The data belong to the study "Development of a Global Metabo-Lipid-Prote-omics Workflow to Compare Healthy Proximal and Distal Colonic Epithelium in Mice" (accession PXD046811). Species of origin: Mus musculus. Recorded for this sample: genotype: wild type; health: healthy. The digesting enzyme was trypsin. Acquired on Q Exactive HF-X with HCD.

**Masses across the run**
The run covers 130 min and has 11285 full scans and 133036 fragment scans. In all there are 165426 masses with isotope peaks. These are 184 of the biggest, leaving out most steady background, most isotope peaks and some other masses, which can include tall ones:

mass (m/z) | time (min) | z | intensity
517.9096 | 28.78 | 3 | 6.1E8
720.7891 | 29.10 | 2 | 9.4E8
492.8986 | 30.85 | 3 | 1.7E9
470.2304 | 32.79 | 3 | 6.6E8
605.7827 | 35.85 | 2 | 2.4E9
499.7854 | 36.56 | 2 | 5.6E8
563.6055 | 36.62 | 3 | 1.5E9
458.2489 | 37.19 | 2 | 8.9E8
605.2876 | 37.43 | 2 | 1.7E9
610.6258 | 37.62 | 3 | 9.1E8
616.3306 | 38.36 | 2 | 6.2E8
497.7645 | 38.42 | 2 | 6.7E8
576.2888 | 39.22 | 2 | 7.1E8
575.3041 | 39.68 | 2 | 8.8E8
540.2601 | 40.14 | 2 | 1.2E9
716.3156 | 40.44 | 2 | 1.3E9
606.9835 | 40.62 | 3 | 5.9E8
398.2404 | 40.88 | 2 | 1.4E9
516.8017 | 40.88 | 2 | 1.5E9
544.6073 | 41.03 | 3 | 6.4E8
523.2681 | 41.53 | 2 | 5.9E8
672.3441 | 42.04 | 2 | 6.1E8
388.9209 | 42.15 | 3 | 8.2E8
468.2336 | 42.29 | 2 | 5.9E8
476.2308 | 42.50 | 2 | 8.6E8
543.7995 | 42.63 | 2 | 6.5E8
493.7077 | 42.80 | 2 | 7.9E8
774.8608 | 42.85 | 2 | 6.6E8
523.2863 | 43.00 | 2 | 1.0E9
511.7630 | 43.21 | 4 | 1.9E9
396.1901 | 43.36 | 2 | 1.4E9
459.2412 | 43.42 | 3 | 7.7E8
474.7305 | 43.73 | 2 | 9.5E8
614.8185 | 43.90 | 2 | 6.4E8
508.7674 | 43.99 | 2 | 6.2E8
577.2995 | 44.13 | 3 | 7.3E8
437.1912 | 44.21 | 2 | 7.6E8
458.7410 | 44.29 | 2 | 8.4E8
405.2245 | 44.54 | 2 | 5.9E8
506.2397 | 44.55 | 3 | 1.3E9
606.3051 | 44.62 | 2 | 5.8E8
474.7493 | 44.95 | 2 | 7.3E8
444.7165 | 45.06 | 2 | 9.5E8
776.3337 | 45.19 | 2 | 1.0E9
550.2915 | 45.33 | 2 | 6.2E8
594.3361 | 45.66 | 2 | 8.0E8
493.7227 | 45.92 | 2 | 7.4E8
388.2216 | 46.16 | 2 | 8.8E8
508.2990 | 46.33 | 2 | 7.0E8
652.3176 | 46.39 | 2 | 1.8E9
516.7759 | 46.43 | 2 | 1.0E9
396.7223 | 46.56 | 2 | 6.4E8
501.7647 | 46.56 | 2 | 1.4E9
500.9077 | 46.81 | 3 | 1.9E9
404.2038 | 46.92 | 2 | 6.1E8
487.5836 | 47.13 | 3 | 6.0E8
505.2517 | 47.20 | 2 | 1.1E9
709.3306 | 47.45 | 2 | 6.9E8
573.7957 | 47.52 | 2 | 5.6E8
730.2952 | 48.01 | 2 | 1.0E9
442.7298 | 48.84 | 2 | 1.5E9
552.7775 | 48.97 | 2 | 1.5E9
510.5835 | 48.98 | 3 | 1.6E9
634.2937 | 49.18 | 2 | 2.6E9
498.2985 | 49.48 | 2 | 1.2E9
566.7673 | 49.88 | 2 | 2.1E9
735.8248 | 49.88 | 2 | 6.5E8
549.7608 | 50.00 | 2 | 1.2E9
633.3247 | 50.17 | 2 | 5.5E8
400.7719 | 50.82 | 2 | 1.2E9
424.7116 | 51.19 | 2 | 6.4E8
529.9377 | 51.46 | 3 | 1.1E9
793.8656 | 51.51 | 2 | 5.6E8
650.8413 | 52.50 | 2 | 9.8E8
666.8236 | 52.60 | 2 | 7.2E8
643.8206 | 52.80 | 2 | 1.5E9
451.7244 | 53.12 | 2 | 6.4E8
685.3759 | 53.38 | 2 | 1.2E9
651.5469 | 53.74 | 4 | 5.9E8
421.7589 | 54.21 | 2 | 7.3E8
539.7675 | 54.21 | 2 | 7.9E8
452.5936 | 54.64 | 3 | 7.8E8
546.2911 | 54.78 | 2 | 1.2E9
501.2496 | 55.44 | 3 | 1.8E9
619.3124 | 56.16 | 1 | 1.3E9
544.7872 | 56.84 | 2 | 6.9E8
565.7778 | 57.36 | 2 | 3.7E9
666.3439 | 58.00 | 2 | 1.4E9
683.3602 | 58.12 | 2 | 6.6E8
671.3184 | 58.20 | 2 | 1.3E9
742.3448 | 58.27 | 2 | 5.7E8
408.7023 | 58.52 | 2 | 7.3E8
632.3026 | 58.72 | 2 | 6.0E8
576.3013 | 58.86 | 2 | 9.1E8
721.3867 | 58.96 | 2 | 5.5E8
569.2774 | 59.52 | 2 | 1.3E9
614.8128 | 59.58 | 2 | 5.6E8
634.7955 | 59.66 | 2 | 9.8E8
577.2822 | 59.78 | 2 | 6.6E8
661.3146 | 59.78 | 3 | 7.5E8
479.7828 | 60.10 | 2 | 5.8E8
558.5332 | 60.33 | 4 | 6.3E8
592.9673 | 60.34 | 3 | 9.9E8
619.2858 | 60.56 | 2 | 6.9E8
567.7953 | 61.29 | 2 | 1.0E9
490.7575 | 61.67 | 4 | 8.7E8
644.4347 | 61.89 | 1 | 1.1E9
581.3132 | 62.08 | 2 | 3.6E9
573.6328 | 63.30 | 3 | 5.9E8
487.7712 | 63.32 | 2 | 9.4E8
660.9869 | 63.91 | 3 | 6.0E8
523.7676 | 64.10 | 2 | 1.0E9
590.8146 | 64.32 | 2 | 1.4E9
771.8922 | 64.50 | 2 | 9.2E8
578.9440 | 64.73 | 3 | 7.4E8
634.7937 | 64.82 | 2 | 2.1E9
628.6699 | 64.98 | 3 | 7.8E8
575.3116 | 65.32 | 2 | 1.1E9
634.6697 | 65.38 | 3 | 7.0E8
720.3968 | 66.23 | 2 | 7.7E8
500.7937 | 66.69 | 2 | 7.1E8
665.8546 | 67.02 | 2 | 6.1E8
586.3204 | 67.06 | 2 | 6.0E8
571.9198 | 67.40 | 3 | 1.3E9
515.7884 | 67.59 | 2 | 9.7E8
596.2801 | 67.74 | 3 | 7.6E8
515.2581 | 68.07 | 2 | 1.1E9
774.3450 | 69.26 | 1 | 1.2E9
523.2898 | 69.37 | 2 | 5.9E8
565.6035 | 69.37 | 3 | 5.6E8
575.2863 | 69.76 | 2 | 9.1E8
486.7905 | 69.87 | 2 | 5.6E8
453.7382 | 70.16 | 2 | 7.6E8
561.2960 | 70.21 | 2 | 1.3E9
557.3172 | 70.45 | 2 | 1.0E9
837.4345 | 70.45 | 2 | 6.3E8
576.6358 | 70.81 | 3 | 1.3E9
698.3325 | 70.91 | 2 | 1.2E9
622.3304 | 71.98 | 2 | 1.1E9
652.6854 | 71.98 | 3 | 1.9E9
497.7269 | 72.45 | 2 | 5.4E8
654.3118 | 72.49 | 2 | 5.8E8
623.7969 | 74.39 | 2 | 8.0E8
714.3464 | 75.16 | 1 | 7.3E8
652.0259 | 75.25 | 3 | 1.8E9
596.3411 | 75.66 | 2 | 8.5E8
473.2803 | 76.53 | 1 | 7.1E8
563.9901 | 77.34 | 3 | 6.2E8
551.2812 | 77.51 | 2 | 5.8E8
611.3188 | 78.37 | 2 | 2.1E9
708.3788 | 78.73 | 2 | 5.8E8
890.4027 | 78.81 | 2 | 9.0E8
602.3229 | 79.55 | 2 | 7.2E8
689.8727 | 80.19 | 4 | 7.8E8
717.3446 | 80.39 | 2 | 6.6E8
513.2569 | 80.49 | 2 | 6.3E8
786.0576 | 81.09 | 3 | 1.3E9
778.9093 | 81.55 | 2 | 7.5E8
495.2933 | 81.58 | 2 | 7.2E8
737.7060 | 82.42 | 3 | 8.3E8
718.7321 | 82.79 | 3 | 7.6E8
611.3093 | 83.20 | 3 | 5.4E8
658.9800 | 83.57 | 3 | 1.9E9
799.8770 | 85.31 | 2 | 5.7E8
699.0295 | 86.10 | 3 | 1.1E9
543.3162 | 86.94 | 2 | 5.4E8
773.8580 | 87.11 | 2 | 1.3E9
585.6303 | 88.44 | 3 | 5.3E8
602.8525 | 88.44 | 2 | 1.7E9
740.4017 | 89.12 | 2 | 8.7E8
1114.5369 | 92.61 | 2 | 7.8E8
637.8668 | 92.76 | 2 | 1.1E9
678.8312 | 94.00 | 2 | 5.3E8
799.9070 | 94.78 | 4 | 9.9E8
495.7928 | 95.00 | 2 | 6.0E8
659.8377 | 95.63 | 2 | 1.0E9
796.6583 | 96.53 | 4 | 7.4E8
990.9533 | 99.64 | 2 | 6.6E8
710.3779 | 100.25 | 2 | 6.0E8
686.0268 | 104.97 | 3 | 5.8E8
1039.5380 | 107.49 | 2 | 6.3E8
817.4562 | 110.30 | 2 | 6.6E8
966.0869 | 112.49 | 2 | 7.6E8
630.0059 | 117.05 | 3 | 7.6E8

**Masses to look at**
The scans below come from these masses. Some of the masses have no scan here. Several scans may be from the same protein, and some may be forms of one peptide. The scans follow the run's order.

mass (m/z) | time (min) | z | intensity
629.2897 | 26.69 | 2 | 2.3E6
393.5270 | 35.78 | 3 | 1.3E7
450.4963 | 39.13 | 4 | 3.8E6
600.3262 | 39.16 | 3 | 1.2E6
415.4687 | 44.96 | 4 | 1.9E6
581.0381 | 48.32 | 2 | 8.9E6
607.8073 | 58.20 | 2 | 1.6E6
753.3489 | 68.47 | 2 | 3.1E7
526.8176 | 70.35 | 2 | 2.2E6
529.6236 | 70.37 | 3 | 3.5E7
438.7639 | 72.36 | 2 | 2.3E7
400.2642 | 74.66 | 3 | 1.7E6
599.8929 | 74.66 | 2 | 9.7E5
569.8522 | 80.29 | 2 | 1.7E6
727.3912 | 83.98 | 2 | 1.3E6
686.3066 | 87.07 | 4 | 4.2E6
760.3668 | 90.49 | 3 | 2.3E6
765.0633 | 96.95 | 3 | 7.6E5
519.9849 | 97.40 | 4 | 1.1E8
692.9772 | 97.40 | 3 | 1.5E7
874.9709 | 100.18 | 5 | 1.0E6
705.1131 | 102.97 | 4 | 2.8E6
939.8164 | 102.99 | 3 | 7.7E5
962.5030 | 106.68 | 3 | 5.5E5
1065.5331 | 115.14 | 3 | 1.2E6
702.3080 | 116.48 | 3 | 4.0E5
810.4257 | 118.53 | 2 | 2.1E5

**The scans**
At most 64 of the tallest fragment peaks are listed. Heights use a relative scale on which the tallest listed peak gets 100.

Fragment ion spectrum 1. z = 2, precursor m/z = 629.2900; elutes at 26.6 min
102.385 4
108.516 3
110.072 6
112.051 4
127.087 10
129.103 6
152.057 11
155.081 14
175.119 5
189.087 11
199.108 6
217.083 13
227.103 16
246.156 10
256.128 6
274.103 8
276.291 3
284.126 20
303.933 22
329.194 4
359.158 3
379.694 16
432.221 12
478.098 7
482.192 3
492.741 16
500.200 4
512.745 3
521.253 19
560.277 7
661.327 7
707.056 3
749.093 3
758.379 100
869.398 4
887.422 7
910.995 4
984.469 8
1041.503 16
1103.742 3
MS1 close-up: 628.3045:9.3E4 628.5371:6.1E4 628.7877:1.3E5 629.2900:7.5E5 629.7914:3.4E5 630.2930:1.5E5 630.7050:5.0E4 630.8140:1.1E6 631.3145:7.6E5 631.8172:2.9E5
First choice: SEGPEPTQGEAR (very strong, 99%)
Explained peaks:
GP-CO internal	127.09
GP internal	155.08
y1	175.12
a2	189.09
PT internal	199.11
b2	217.08
PE internal	227.10
y2	246.16
b3	274.10
EGP internal	284.13
y7++	379.69
y4	432.22
b5-H2O	482.19
y9++	492.74
b5	500.20
y10-NH3++	512.75
y10++	521.25
y5	560.28
y6	661.33
y7	758.38
y8	887.42
y9	984.47
y10	1041.50

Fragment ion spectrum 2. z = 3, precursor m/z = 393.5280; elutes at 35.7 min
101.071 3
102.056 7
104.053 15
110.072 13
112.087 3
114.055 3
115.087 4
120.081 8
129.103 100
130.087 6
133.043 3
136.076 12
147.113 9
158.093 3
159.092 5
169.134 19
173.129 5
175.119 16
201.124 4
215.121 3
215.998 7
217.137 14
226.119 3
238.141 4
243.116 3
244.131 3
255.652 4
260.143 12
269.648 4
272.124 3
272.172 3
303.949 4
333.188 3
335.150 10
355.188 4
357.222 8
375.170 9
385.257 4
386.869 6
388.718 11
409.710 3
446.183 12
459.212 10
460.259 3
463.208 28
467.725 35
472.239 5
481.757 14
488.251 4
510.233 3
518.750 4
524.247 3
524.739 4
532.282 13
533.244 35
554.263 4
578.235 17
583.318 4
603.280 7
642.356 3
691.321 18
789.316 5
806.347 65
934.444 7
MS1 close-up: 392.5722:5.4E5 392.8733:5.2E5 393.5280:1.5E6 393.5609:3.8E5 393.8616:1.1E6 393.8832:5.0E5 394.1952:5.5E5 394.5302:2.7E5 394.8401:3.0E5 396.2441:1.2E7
First choice: IMKDLDQC[+57.0215]R (very strong, 99%)
Explained peaks:
imm(Q)	101.07
imm(M)	104.05
imm(R-NH3)	112.09
imm(C(cam))	133.04
y1-NH3	158.09
y1	175.12
a2	217.14
KD internal	244.13
MK internal	260.14
y2	335.15
MKD internal	375.17
y3-NH3	446.18
y7-NH3++	459.21
a4	460.26
y3	463.21
y7++	467.73
KDLD internal	472.24
b4	488.25
y8++	533.24
y4	578.24
y5	691.32
y6-NH3	789.32
y6	806.35
y7	934.44

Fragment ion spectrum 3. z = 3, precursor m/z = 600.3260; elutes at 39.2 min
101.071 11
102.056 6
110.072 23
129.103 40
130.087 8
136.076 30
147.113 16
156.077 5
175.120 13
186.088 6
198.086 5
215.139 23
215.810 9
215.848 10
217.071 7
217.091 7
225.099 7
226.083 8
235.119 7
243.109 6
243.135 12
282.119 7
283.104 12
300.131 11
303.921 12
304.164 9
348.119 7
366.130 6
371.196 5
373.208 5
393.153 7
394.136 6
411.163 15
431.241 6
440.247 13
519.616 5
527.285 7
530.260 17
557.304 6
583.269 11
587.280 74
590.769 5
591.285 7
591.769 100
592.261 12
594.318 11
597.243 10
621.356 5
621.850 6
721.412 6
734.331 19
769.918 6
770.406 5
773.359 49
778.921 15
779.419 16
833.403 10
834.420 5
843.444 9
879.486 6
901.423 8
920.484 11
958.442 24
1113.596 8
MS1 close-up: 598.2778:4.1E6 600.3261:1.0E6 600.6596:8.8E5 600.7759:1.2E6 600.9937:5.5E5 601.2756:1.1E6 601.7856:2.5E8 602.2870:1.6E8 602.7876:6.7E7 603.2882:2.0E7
First choice: LEDTVKPHPHFLTHK (very strong, 99%)
Explained peaks:
imm(E)	102.06
imm(H)	110.07
y1-H2O	129.10
y1-NH3	130.09
y1	147.11
a2	215.14
b2	243.14
y7-H2O++	431.24
y7++	440.25
y13+++	519.62
y9++	557.30
precursor-H2O+++	594.32
y10++	621.36
y12++	721.41
y13-H2O++	769.92
y13-NH3++	770.41
y13++	778.92
y13++ 13C	779.42
y14++	843.44
y7	879.49
b8	920.48
y9	1113.60
Looks chimeric with: QNGQWGPEER, charge 2, m/z 600.78; its peaks: y1 175.12, b2 243.11, b3 300.13, y2 304.16, y4 530.26, y5 587.28, y6 773.36, y7 901.42, y8 958.44

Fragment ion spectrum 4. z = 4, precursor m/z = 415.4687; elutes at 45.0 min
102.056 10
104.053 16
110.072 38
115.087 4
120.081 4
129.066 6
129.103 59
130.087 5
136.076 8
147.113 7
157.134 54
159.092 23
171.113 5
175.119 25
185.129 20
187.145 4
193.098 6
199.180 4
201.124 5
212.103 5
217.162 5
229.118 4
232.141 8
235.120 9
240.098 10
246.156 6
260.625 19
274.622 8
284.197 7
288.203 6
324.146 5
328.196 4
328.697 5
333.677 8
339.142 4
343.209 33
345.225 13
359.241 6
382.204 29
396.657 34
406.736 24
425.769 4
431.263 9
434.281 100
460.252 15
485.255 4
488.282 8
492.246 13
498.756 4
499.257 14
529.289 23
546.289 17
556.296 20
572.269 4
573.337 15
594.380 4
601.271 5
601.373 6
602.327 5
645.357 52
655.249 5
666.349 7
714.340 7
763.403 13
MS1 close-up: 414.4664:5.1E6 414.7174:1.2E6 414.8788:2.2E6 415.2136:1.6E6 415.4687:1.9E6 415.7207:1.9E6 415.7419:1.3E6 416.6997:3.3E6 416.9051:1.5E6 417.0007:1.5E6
First choice: HWSHEDPRVVAAVR (strong, 90%)
Explained peaks:
imm(E)	102.06
imm(H)	110.07
imm(W)	159.09
y1	175.12
b4++	274.62
b2	324.15
y9+++	328.20
b5++	339.14
y3	345.23
b6++	396.66
y8-NH3++	425.77
y8++	434.28
Looks chimeric with: MKGYPHWPAR, charge 3, m/z 414.88; its peaks: y2 246.16, y3 343.21, y4 529.29, y5 666.35, b6 714.34, y6 763.40

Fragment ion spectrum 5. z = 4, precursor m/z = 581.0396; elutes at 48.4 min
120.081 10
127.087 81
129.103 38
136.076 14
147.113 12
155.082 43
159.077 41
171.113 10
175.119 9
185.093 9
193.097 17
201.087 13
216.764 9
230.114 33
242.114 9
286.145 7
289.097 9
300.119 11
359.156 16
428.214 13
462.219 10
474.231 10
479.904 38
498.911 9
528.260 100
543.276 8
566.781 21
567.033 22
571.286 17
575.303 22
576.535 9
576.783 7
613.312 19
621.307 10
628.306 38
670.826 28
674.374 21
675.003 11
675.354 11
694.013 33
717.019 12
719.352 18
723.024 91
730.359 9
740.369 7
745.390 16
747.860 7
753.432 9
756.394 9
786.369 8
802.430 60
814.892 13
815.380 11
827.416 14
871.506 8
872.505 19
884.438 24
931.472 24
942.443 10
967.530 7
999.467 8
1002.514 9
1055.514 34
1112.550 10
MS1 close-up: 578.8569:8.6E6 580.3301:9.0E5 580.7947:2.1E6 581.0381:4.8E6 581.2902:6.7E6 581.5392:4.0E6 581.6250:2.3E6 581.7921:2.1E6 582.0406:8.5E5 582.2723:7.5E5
First choice: no reliable match
Seems to contain ions of: TGAEGAVLDEAK, charge 2, m/z 580.79; its peaks: y1 147.11, b2 159.08, b3 230.11, b4 359.16, y4 462.22, y5 575.30, y6 674.37, y8 802.43, y9 931.47, y10 1002.51

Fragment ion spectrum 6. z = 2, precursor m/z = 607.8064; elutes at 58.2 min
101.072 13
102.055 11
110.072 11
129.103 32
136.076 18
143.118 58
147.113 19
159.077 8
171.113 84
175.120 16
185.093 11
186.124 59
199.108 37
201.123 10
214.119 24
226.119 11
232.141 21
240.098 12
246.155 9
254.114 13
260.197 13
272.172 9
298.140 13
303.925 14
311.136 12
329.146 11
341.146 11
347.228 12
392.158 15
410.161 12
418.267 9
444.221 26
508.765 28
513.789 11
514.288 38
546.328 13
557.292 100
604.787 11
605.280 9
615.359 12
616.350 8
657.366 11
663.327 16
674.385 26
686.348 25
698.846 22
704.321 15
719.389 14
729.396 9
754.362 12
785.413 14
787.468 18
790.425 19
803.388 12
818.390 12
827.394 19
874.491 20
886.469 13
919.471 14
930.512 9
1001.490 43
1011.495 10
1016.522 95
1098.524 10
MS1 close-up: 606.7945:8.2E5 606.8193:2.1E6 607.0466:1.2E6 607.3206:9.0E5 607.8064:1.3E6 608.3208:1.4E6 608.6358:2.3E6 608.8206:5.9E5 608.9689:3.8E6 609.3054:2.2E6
First choice: NVDTVEIPDGR (very strong, 99%)
Explained peaks:
imm(E)	102.06
y1	175.12
a2	186.12
b2	214.12
y2	232.14
b3-H2O	311.14
b3	329.15
y4	444.22
y6	686.35
b7-NH3	754.36
y7	785.41
y8	886.47
y9	1001.49

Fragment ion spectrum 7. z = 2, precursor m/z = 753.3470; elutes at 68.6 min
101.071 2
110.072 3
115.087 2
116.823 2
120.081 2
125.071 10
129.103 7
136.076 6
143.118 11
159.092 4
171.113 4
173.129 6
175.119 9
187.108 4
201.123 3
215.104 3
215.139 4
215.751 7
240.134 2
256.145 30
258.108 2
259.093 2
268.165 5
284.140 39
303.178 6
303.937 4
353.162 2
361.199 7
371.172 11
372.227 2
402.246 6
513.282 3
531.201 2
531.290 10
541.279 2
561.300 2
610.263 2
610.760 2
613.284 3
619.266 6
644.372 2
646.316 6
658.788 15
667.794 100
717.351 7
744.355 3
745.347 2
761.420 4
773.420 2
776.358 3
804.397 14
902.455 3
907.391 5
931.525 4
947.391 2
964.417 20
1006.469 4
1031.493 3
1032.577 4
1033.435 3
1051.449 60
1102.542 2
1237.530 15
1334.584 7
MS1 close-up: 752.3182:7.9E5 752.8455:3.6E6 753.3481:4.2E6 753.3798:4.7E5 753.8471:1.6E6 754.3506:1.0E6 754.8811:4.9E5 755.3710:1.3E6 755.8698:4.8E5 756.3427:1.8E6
First choice: GLPWSC[+57.0215]SADEVQR as its M+1 isotope (strong, 90%)
Explained peaks:
imm(Q)	101.07
a2	143.12
imm(W)	159.09
b2	171.11
y1	175.12
PW-CO internal	256.15
b3	268.17
PW internal	284.14
y2	303.18
PWS-H2O internal	353.16
PWS internal	371.17
y3	402.25
y4-H2O	513.28
PWSC[+57.0215] internal	531.20
y4	531.29
b5	541.28
y10-H2O++	610.26
y10-NH3++	610.76
y10++	619.27
y5	646.32
y11-H2O++	658.79
y11++	667.79
y6	717.35
y8-NH3	947.39
y8	964.42
y9-H2O	1033.44
y9	1051.45
y10	1237.53
y11	1334.58
Looks chimeric with: DVEETGITVASVER, charge 2, m/z 752.88; its peaks: b2 215.10, y5 561.30, y7 761.42, y9 931.53, y10 1032.58

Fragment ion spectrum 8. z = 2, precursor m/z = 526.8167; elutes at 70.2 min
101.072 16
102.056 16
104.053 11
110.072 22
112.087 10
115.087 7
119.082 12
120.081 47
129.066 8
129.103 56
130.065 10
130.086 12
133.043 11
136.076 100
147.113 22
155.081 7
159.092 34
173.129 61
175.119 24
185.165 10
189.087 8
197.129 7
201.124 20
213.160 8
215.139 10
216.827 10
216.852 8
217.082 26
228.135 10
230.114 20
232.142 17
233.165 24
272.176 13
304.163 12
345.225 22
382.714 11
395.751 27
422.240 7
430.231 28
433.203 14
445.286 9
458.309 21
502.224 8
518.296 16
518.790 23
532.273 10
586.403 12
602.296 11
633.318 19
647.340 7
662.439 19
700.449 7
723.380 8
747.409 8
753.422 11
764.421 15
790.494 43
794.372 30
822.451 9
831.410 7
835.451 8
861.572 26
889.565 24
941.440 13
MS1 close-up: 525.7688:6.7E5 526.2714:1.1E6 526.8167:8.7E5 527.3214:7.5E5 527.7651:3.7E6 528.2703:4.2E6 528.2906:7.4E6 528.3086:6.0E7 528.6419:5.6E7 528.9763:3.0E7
First choice: VYGKFLGLR (weak, 50%)
Explained peaks:
imm(R-NH3)	112.09
imm(F)	120.08
imm(Y)	136.08
y1	175.12
y3	345.23
y7++	395.75
y4	458.31
y7	790.49

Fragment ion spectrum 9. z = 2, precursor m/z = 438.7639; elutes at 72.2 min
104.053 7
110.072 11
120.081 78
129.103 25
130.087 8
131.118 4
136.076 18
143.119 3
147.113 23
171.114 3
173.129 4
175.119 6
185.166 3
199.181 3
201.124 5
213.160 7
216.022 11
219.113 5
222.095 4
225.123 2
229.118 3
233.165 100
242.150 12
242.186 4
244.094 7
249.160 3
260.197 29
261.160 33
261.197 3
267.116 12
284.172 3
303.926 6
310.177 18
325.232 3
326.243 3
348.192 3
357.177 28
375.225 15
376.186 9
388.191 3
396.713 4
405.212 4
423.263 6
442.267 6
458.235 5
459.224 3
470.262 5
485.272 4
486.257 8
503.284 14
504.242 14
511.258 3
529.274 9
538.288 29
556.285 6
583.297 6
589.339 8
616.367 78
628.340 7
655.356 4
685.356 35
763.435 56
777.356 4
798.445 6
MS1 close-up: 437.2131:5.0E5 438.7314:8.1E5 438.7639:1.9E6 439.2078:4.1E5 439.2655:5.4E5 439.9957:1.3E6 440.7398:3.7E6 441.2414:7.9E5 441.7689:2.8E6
First choice: IFLQDIK (very strong, 98%)
Explained peaks:
imm(F)	120.08
y1-H2O	129.10
y1-NH3	130.09
y1	147.11
DI-CO internal	201.12
DI internal	229.12
a2	233.17
LQ internal	242.15
y2-H2O	242.19
QD internal	244.09
y2	260.20
b2	261.16
LQD internal	357.18
y3	375.23
LQDI internal	470.26
b4-NH3	485.27
y4-NH3	486.26
y4	503.28
FLQD internal	504.24
y5	616.37
y6	763.44

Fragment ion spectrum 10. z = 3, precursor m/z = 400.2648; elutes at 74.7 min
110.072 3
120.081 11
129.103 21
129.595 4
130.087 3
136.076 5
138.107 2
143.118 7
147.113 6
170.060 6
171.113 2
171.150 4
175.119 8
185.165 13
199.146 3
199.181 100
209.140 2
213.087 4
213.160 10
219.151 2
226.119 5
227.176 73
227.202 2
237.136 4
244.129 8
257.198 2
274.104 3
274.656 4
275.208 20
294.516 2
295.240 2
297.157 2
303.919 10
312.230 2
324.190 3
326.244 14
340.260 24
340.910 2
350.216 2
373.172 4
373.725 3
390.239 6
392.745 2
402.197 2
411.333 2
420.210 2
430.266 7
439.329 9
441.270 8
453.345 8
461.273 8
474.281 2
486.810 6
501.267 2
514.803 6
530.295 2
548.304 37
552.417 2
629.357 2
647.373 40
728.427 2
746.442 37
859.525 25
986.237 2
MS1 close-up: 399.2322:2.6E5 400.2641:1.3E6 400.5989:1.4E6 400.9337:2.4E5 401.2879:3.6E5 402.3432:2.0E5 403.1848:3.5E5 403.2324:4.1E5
First choice: ILILVVSADKK (very strong, 99%)
Explained peaks:
y1-H2O	129.10
y2-NH3++	129.60
y1-NH3	130.09
y2++	138.11
y1	147.11
VV-CO internal	171.15
LV-CO internal	185.17
VV internal	199.15
a2	199.18
LV internal	213.16
b2	227.18
DK internal	244.13
y2-H2O	257.20
SAD internal	274.10
y5++	274.66
y2	275.21
LVV internal	312.23
y6++	324.19
ILV internal	326.24
b3	340.26
VSAD internal	373.17
y7++	373.73
y3	390.24
SADK internal	402.20
y8++	430.27
LILV internal	439.33
b4	453.35
y4	461.27
y9++	486.81
y5-H2O	530.30
y5	548.30
b5	552.42
y6-H2O	629.36
y6	647.37
y7-H2O	728.43
y7	746.44
y8	859.53

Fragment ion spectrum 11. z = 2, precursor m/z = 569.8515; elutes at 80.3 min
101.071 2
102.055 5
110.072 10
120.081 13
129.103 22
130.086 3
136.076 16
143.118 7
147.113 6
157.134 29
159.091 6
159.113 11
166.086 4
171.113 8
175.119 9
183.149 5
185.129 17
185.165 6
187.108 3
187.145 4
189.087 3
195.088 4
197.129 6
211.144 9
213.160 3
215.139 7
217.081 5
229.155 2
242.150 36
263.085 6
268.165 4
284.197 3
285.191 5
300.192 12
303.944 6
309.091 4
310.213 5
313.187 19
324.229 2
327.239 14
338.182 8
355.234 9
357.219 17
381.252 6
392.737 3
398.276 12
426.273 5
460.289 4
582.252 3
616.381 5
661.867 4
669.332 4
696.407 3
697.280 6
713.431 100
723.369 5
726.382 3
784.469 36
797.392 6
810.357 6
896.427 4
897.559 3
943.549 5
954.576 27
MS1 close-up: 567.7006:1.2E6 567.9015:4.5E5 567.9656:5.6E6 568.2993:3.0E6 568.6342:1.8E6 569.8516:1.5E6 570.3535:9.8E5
First choice: ALGLAPGVLATR (very strong, 99%)
Explained peaks:
LG-CO internal	143.12
a2	157.13
LG internal	171.11
y1	175.12
b2	185.13
VL-CO internal	185.17
VL internal	213.16
b3	242.15
LGL internal	284.20
a4	327.24
b4	355.23
y7++	357.22
y8++	392.74
a5	398.28
b5	426.27
y4	460.29
y6	616.38
y7-NH3	696.41
y7	713.43
y8	784.47
y9	897.56
y10	954.58

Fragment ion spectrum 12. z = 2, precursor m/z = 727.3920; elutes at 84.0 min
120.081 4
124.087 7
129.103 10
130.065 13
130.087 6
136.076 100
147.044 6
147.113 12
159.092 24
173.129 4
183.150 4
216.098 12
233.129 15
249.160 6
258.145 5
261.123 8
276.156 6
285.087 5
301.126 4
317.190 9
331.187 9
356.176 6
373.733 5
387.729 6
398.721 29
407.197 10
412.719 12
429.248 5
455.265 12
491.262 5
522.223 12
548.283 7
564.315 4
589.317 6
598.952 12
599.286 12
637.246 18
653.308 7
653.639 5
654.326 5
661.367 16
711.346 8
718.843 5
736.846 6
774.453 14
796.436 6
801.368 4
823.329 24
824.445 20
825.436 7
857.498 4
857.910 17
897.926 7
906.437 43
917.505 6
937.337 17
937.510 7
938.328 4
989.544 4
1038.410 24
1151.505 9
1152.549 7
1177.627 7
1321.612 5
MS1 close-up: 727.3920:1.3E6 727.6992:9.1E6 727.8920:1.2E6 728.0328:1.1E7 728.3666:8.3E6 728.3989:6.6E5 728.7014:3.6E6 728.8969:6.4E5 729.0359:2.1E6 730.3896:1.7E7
First choice: IYPYDSLIVTNR (weak, 60%)
Explained peaks:
imm(Y)	136.08
a2	249.16
y10++	589.32
y8	917.51
y10	1177.63

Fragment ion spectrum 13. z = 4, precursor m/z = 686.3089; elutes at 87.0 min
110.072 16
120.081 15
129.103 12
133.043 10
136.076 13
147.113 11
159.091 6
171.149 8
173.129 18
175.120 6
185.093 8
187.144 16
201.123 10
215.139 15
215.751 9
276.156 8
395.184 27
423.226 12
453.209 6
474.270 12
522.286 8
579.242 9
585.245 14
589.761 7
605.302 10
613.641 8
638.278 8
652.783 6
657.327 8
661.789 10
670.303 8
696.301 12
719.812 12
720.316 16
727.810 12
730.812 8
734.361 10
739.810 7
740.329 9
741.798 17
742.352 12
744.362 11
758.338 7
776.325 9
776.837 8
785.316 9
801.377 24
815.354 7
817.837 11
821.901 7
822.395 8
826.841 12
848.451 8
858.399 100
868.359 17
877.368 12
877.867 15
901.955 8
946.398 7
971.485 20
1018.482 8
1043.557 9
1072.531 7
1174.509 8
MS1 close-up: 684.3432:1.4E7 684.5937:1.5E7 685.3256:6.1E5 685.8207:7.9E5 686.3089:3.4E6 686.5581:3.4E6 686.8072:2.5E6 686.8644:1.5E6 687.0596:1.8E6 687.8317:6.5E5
First choice: AWHPEHFLC[+57.0215]SGC[+57.0215]STTLGGSSFFEK (very strong, 99%)
Explained peaks:
imm(H)	110.07
imm(F)	120.08
y1-H2O	129.10
imm(C(cam))	133.04
y1	147.11
imm(W)	159.09
TL-CO internal	187.14
TL internal	215.14
y2	276.16
b3	395.18
y3	423.23
b7++	453.21
b9++	589.76
b11-H2O++	652.78
y5	657.33
b11++	661.79
y14-NH3++	730.81
b6-H2O	740.33
b12++	741.80
y6	744.36
b6	758.34
b13-H2O++	776.33
b13++	785.32
y7	801.38
b14-H2O++	826.84
y8	858.40
b15-H2O++	877.37
b15-H2O++ 13C	877.87
y9	971.49
b8	1018.48
y10	1072.53
y21++	1174.51

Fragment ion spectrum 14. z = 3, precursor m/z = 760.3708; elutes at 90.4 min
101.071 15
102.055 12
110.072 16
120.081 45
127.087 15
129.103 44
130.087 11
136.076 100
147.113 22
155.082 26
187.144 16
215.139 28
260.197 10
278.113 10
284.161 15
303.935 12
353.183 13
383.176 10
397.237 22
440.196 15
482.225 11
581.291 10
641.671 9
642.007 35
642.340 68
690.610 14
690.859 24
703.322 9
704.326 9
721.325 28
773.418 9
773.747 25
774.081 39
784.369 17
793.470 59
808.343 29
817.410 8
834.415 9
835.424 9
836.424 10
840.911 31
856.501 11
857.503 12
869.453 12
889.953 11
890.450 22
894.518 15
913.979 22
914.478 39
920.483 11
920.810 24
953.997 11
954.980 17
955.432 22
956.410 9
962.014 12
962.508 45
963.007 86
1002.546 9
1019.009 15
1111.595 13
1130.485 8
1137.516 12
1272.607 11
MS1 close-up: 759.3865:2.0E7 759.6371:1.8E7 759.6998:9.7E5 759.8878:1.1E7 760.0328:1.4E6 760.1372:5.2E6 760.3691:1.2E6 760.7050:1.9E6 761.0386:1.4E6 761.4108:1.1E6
First choice: ELQEVITMTSQELEESREK (strong, 90%)
Explained peaks:
imm(Q)	101.07
a1	102.06
y1-H2O	129.10
y1-NH3	130.09
y1	147.11
a2	215.14
b3-H2O	353.18
b4-H2O	482.23
b5-H2O	581.29
y13++	784.37
y14++	840.91
y7	890.45
y16++	954.98
y17++	1019.01

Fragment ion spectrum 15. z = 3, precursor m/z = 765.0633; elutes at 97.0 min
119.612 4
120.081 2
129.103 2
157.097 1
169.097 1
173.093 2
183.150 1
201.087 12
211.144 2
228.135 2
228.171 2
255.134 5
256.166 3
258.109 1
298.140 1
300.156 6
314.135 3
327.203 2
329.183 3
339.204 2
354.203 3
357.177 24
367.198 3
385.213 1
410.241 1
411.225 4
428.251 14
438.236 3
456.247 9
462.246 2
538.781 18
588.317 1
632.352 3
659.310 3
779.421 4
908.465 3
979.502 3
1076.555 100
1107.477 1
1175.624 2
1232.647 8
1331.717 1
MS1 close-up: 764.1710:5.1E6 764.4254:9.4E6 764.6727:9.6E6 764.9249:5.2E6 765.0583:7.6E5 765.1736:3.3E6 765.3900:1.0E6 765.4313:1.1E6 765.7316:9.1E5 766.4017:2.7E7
First choice: EHLVQTLQAEVDELQIQDGK (weak, 60%)
Explained peaks:
y1-H2O	129.10
b7++	411.23
b17-NH3++	979.50

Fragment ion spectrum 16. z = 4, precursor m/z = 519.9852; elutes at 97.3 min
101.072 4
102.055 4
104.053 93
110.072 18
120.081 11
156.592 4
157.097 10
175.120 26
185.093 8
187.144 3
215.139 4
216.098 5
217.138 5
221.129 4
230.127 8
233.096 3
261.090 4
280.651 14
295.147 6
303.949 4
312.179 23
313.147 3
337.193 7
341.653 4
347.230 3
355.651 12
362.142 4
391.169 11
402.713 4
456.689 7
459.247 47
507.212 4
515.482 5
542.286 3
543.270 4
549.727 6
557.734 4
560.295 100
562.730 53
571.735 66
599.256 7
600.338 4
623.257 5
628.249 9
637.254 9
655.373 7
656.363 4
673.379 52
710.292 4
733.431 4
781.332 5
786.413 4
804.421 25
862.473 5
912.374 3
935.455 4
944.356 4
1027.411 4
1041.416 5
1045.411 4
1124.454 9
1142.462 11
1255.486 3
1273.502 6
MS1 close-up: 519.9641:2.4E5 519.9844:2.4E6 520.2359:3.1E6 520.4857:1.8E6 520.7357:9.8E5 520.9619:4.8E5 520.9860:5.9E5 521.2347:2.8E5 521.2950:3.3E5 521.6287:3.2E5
First choice: PSQMEHAMETMMLTFHR (very strong, 99%)
Explained peaks:
imm(Q)	101.07
imm(E)	102.06
imm(M)	104.05
imm(H)	110.07
imm(F)	120.08
y2++	156.59
a2	157.10
y1	175.12
b2	185.09
LT-CO internal	187.14
LT internal	215.14
SQ internal	216.10
y3++	230.13
TM internal	233.10
ME internal	261.09
y4++	280.65
y2	312.18
b3	313.15
y5++	337.19
b6++	355.65
MET internal	362.14
b7++	391.17
y6++	402.71
b8++	456.69
y3	459.25
precursor-H2O++++	515.48
y4-H2O	542.29
y4-NH3	543.27
y4	560.30
b10-H2O++	562.73
b10++	571.74
b11-H2O++	628.25
b11++	637.25
y5-H2O	655.37
y5	673.38
b6	710.29
b7	781.33
y6-H2O	786.41
y6	804.42
b8	912.37
y7	935.46
b9	1041.42
b10-H2O	1124.45
b10	1142.46
b11-H2O	1255.49
b11	1273.50

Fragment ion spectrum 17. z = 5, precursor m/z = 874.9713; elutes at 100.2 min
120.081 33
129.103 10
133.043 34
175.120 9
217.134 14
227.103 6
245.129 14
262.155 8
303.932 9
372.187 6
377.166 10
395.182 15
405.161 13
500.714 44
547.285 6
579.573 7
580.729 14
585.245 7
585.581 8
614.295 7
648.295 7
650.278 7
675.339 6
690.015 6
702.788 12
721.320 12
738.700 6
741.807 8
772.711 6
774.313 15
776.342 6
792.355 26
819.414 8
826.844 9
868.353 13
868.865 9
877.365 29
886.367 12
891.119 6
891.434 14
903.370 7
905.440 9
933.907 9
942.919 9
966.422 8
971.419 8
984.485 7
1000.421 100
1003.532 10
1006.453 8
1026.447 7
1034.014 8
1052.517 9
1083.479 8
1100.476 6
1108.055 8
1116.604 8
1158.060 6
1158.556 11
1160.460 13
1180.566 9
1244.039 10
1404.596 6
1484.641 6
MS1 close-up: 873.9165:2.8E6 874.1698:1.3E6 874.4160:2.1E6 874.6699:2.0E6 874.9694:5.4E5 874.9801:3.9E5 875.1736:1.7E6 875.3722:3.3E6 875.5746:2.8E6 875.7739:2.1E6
First choice: AWHPEHFLC[+57.0215]SGC[+57.0215]STTLGGSSFFEKDGAPFC[+57.0215]PEC[+57.0215]YFER (strong, 90%)
Explained peaks:
imm(F)	120.08
imm(C(cam))	133.04
y1	175.12
PF-CO internal	217.13
PE internal	227.10
PF internal	245.13
KDGA internal	372.19
b3-H2O	377.17
b3	395.18
PFC[+57.0215] internal	405.16
y7++	500.71
y8++	580.73
y4	614.30
y10++	702.79
b12++	741.81
y5	774.31
b14-H2O++	826.84
b15-H2O++	877.37
b15++	886.37
y6	903.37
b16-H2O++	933.91
b16++	942.92
b17++	971.42
y7	1000.42
y16++	1026.45
y8	1160.46
y21++	1244.04
y10	1404.60

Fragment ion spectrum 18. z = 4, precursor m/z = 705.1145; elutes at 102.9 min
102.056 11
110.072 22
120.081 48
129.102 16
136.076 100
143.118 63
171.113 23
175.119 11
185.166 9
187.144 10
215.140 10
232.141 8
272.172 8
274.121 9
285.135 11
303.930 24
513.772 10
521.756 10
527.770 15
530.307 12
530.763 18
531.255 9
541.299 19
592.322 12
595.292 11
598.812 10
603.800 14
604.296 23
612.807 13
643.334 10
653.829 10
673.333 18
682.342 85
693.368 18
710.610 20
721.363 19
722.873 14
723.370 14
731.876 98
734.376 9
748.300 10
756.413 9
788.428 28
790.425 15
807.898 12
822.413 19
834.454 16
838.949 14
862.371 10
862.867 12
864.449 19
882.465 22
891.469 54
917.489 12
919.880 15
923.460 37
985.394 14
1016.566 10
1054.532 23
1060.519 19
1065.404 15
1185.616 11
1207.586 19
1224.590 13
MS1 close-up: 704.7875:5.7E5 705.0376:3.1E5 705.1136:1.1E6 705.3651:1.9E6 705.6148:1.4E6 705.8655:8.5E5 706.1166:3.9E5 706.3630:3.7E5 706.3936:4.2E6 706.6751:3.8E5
First choice: AVNAHVELGYSTLVGVFHTEYGALNR (very strong, 99%)
Explained peaks:
imm(E)	102.06
imm(H)	110.07
imm(F)	120.08
imm(Y)	136.08
a2	143.12
b2	171.11
y1	175.12
TL-CO internal	187.14
TL internal	215.14
FH internal	285.14
y9-H2O++	521.76
b10++	527.77
y5	530.31
y9++	530.76
b6	592.32
y10-H2O++	595.29
y10++	604.30
b12-H2O++	612.81
y11++	653.83
y12-H2O++	673.33
y12++	682.34
y6	693.37
b7	721.36
y13-H2O++	722.87
y13-NH3++	723.37
y13++	731.88
y7	822.41
b8	834.45
y15++	838.95
y16++	882.47
b9	891.47
y8	923.46
b10	1054.53
y9	1060.52
y10	1207.59

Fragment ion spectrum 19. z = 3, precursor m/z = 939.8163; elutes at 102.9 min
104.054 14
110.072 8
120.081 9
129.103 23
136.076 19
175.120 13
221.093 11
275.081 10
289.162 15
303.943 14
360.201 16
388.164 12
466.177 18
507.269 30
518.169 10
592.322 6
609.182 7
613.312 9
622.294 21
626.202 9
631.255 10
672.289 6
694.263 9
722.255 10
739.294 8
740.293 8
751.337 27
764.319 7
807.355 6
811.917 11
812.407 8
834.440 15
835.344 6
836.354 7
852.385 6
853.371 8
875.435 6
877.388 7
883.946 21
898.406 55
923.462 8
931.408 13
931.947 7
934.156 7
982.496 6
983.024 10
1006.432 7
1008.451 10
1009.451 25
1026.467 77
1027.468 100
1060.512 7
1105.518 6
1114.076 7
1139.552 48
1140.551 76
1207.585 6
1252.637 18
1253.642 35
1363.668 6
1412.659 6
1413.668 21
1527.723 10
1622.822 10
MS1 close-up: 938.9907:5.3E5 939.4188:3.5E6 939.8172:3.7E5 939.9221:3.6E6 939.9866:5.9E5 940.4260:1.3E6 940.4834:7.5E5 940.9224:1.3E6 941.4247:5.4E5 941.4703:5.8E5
The same neutral mass as scan 18, in a different charge state and at about the same time. Shared peaks include that scan's b6, b8, y1, y8, y9 and y10.
First choice: AVNAHVELGYSTLVGVFHTEYGALNR (strong, 90%)
Explained peaks:
imm(H)	110.07
imm(F)	120.08
imm(Y)	136.08
y1	175.12
y2	289.16
b6	592.32
b8	834.44
y8	923.46
precursor-NH3+++	934.16
y9	1060.51
y10	1207.59
y12	1363.67
Looks chimeric with: YGMNC[+57.0215]LIQFEDFANR, charge 2, m/z 939.42; its peaks: b2 221.09, y3 360.20, b4 466.18, y4 507.27, y5 622.29, b5 626.20, b6 739.29, y6 751.34, y7 898.41, y8 1026.47, y9 1139.55, y10 1252.64, y11 1412.66

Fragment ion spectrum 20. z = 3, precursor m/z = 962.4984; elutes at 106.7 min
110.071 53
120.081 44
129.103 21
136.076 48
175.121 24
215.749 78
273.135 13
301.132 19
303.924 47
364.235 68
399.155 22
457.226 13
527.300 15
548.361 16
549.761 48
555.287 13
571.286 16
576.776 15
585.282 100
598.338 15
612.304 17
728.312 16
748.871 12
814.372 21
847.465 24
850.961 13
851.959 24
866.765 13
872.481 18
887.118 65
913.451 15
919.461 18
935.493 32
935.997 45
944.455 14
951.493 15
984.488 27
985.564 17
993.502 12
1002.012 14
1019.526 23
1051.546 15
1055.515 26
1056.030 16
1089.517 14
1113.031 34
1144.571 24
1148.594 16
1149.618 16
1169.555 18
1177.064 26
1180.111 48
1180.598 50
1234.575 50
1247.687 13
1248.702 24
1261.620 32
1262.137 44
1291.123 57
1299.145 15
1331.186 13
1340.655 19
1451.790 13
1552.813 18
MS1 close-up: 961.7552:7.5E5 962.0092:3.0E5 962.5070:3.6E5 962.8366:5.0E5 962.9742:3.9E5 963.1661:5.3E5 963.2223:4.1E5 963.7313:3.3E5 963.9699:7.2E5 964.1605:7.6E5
First choice: LLHYAGEVTYSVTGFLDKNNDLLFR (strong, 90%)
Explained peaks:
imm(H)	110.07
imm(F)	120.08
imm(Y)	136.08
y1	175.12
b3	364.24
b4	527.30
y4	548.36
b5	598.34
y16++	951.49
y17-NH3++	993.50
y17++	1002.01
y18++	1051.55
y20++	1144.57
b21++	1169.56
y21++	1180.11
y10	1247.69
y22++	1261.62
y12	1451.79
y13	1552.81

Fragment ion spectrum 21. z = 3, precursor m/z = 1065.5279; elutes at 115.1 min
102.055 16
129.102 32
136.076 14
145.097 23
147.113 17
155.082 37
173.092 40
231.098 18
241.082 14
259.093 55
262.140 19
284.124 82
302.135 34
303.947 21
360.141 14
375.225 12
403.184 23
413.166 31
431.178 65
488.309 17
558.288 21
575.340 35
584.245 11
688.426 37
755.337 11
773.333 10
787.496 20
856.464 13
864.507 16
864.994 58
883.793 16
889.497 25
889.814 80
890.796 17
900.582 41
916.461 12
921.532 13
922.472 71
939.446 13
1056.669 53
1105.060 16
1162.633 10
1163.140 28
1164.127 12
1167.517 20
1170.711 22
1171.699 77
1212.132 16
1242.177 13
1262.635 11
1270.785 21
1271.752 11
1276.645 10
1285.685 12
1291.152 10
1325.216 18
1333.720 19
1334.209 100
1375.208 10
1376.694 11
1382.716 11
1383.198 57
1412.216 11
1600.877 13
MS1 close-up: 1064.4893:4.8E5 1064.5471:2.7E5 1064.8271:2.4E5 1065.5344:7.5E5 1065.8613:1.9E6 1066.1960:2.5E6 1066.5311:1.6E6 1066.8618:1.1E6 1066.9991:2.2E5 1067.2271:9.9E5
First choice: ATEEPSGTGS[+79.9663]DELIKSDQVNGVLVLSLLDK (moderate, 70%) or ATEEPSGTGSDELIKS[+79.9663]DQVNGVLVLSLLDK (very weak, 20%)
Explained peaks (best match):
imm(E)	102.06
y1-H2O	129.10
a2	145.10
y1	147.11
b2-H2O	155.08
b2	173.09
y2	262.14
b3-H2O	284.12
b3	302.14
TEE internal	360.14
y3	375.23
a4	403.18
b4-H2O	413.17
b4	431.18
y4	488.31
y5	575.34
y6	688.43
b8	773.33
y7	787.50
y16++	864.51
y8	900.58
y10	1056.67
y22-H3PO4++	1162.63
y22-H3PO4++ 13C	1163.14
y11	1170.71
y26-H3PO4++	1333.72
y26++	1382.72

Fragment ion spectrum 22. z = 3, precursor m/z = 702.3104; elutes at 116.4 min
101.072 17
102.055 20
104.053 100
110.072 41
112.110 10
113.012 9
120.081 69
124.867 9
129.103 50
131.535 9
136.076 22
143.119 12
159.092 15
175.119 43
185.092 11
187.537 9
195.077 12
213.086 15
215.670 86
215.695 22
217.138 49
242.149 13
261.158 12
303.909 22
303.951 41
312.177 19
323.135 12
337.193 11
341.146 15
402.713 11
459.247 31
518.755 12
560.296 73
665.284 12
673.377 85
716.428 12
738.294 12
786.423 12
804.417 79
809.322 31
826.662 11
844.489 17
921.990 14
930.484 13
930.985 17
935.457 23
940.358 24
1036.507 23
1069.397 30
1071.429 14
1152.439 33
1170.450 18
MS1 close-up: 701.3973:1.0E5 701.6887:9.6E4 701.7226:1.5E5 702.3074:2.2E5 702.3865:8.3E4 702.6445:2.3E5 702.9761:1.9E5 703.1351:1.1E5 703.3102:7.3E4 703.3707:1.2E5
Compared with scan 16, this peptide measures about 28.00 Da heavier. The peaks in common include that scan's y2, y3, y4, y5, y5++, y6, y6++ and y7. Moved by the same mass: scan 16's b2 to 213.09, b3 to 341.15, b6 to 738.29, b7 to 809.32, b8 to 940.36.
First choice: [+27.9949]-PSQMEHAMETMMLTFHR (moderate, 75%) or PS[+27.9949]QMEHAMETMMLTFHR (very weak, 5%)
Explained peaks (best match):
imm(Q)	101.07
imm(E)	102.06
imm(M)	104.05
imm(H)	110.07
imm(F)	120.08
y1	175.12
a2	185.09
b2-H2O	195.08
b2	213.09
y2	312.18
b3-H2O	323.14
y5++	337.19
b3	341.15
y6++	402.71
y3	459.25
y8++	518.76
y4	560.30
y5	673.38
b6	738.29
y6	804.42
b7	809.32
y7	935.46
b8	940.36
y8	1036.51
b9	1069.40
b10-H2O	1152.44
b10	1170.45

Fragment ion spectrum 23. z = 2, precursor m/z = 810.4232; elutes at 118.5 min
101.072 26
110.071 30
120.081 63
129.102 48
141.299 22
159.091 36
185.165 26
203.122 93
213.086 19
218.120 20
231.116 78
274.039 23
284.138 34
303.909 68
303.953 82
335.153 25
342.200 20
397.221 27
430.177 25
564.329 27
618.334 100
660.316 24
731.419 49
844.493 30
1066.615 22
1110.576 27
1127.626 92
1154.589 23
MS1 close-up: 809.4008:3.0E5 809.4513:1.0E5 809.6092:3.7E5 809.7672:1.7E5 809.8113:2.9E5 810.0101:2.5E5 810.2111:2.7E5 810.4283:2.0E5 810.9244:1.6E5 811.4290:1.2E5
First choice: MVFDPWLIGPAFAR (strong, 90%)
Explained peaks:
imm(F)	120.08
imm(W)	159.09
a2	203.12
DP internal	213.09
b2	231.12
PW internal	284.14
PWL internal	397.22
y10++	564.33
y6	618.33
y7	731.42
y8	844.49
y10	1127.63

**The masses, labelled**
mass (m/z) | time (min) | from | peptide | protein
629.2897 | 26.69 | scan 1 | SEGPEPTQGEAR | Cavin1
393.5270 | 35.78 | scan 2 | IMKDLDQC[+57.0215]R | S100a10
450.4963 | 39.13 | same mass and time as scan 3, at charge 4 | LEDTVKPHPHFLTHK | Myo1c
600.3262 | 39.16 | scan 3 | LEDTVKPHPHFLTHK | Myo1c
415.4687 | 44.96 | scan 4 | HWSHEDPRVVAAVR | Nipsnap3b
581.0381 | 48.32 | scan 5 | not assigned | -
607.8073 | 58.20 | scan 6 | NVDTVEIPDGR | Irgq
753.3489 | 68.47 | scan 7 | GLPWSC[+57.0215]SADEVQR as its M+1 isotope | -
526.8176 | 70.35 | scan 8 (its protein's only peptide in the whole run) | VYGKFLGLR (uncertain) | Ppp2r5b, if the peptide is right (rests on one peptide)
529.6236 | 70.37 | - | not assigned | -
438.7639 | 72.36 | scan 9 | IFLQDIK | Fth1
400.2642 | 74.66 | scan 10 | ILILVVSADKK | Mvd
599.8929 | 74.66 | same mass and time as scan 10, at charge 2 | ILILVVSADKK | Mvd
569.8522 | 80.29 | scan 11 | ALGLAPGVLATR | Irgq
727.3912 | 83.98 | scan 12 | IYPYDSLIVTNR (uncertain) | Ablim2, if the peptide is right
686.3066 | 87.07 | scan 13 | AWHPEHFLC[+57.0215]SGC[+57.0215]STTLGGSSFFEK | Tgfb1i1
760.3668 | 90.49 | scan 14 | ELQEVITMTSQELEESREK | Golga3
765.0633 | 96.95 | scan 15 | EHLVQTLQAEVDELQIQDGK (uncertain) | Golga3, if the peptide is right
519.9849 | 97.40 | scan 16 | PSQMEHAMETMMLTFHR | S100a10
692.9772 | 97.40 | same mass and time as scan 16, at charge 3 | PSQMEHAMETMMLTFHR | S100a10
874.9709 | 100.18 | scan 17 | AWHPEHFLC[+57.0215]SGC[+57.0215]STTLGGSSFFEKDGAPFC[+57.0215]PEC[+57.0215]YFER | Tgfb1i1
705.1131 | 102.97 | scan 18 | AVNAHVELGYSTLVGVFHTEYGALNR | Nipsnap3b
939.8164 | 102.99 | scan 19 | AVNAHVELGYSTLVGVFHTEYGALNR | Nipsnap3b
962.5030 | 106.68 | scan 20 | LLHYAGEVTYSVTGFLDKNNDLLFR | Myo1c
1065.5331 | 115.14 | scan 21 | ATEEPSGTGS[+79.9663]DELIKSDQVNGVLVLSLLDK (site uncertain) | Cavin1
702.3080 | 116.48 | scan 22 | [+27.9949]-PSQMEHAMETMMLTFHR (site uncertain) | S100a10
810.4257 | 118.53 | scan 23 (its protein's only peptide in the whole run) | MVFDPWLIGPAFAR | Cmah (rests on one peptide)

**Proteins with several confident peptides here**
- Scans 1 and 21: 2 peptides of Caveolae-associated protein 1 (Cavin1, O54724). These scans cover residues 21-62 of its 392 residues.
- Scans 2, 16 and 22: 2 peptides of Protein S100-A10 (S100a10, P08207). These scans cover residues 2-18 and 55-63 of its 97 residues.
- Scans 3 and 20: 2 peptides of Unconventional myosin-Ic (Myo1c, Q9WTI7). These scans cover residues 513-527 and 544-568 of its 1063 residues.
- Scans 4, 18 and 19: 2 peptides of Protein NipSnap homolog 3B (Nipsnap3b, Q9CQE1). These scans cover residues 168-193 and 211-224 of its 247 residues.
- Scans 6 and 11: 2 peptides of Immunity-related GTPase family Q protein (Irgq, Q8VIM9). These scans cover residues 31-41 and 493-504 of its 583 residues.
- Scans 13 and 17: 2 peptides of Transforming growth factor beta-1-induced transcript 1 protein (Tgfb1i1, Q62219). These scans cover residues 246-282 of its 461 residues.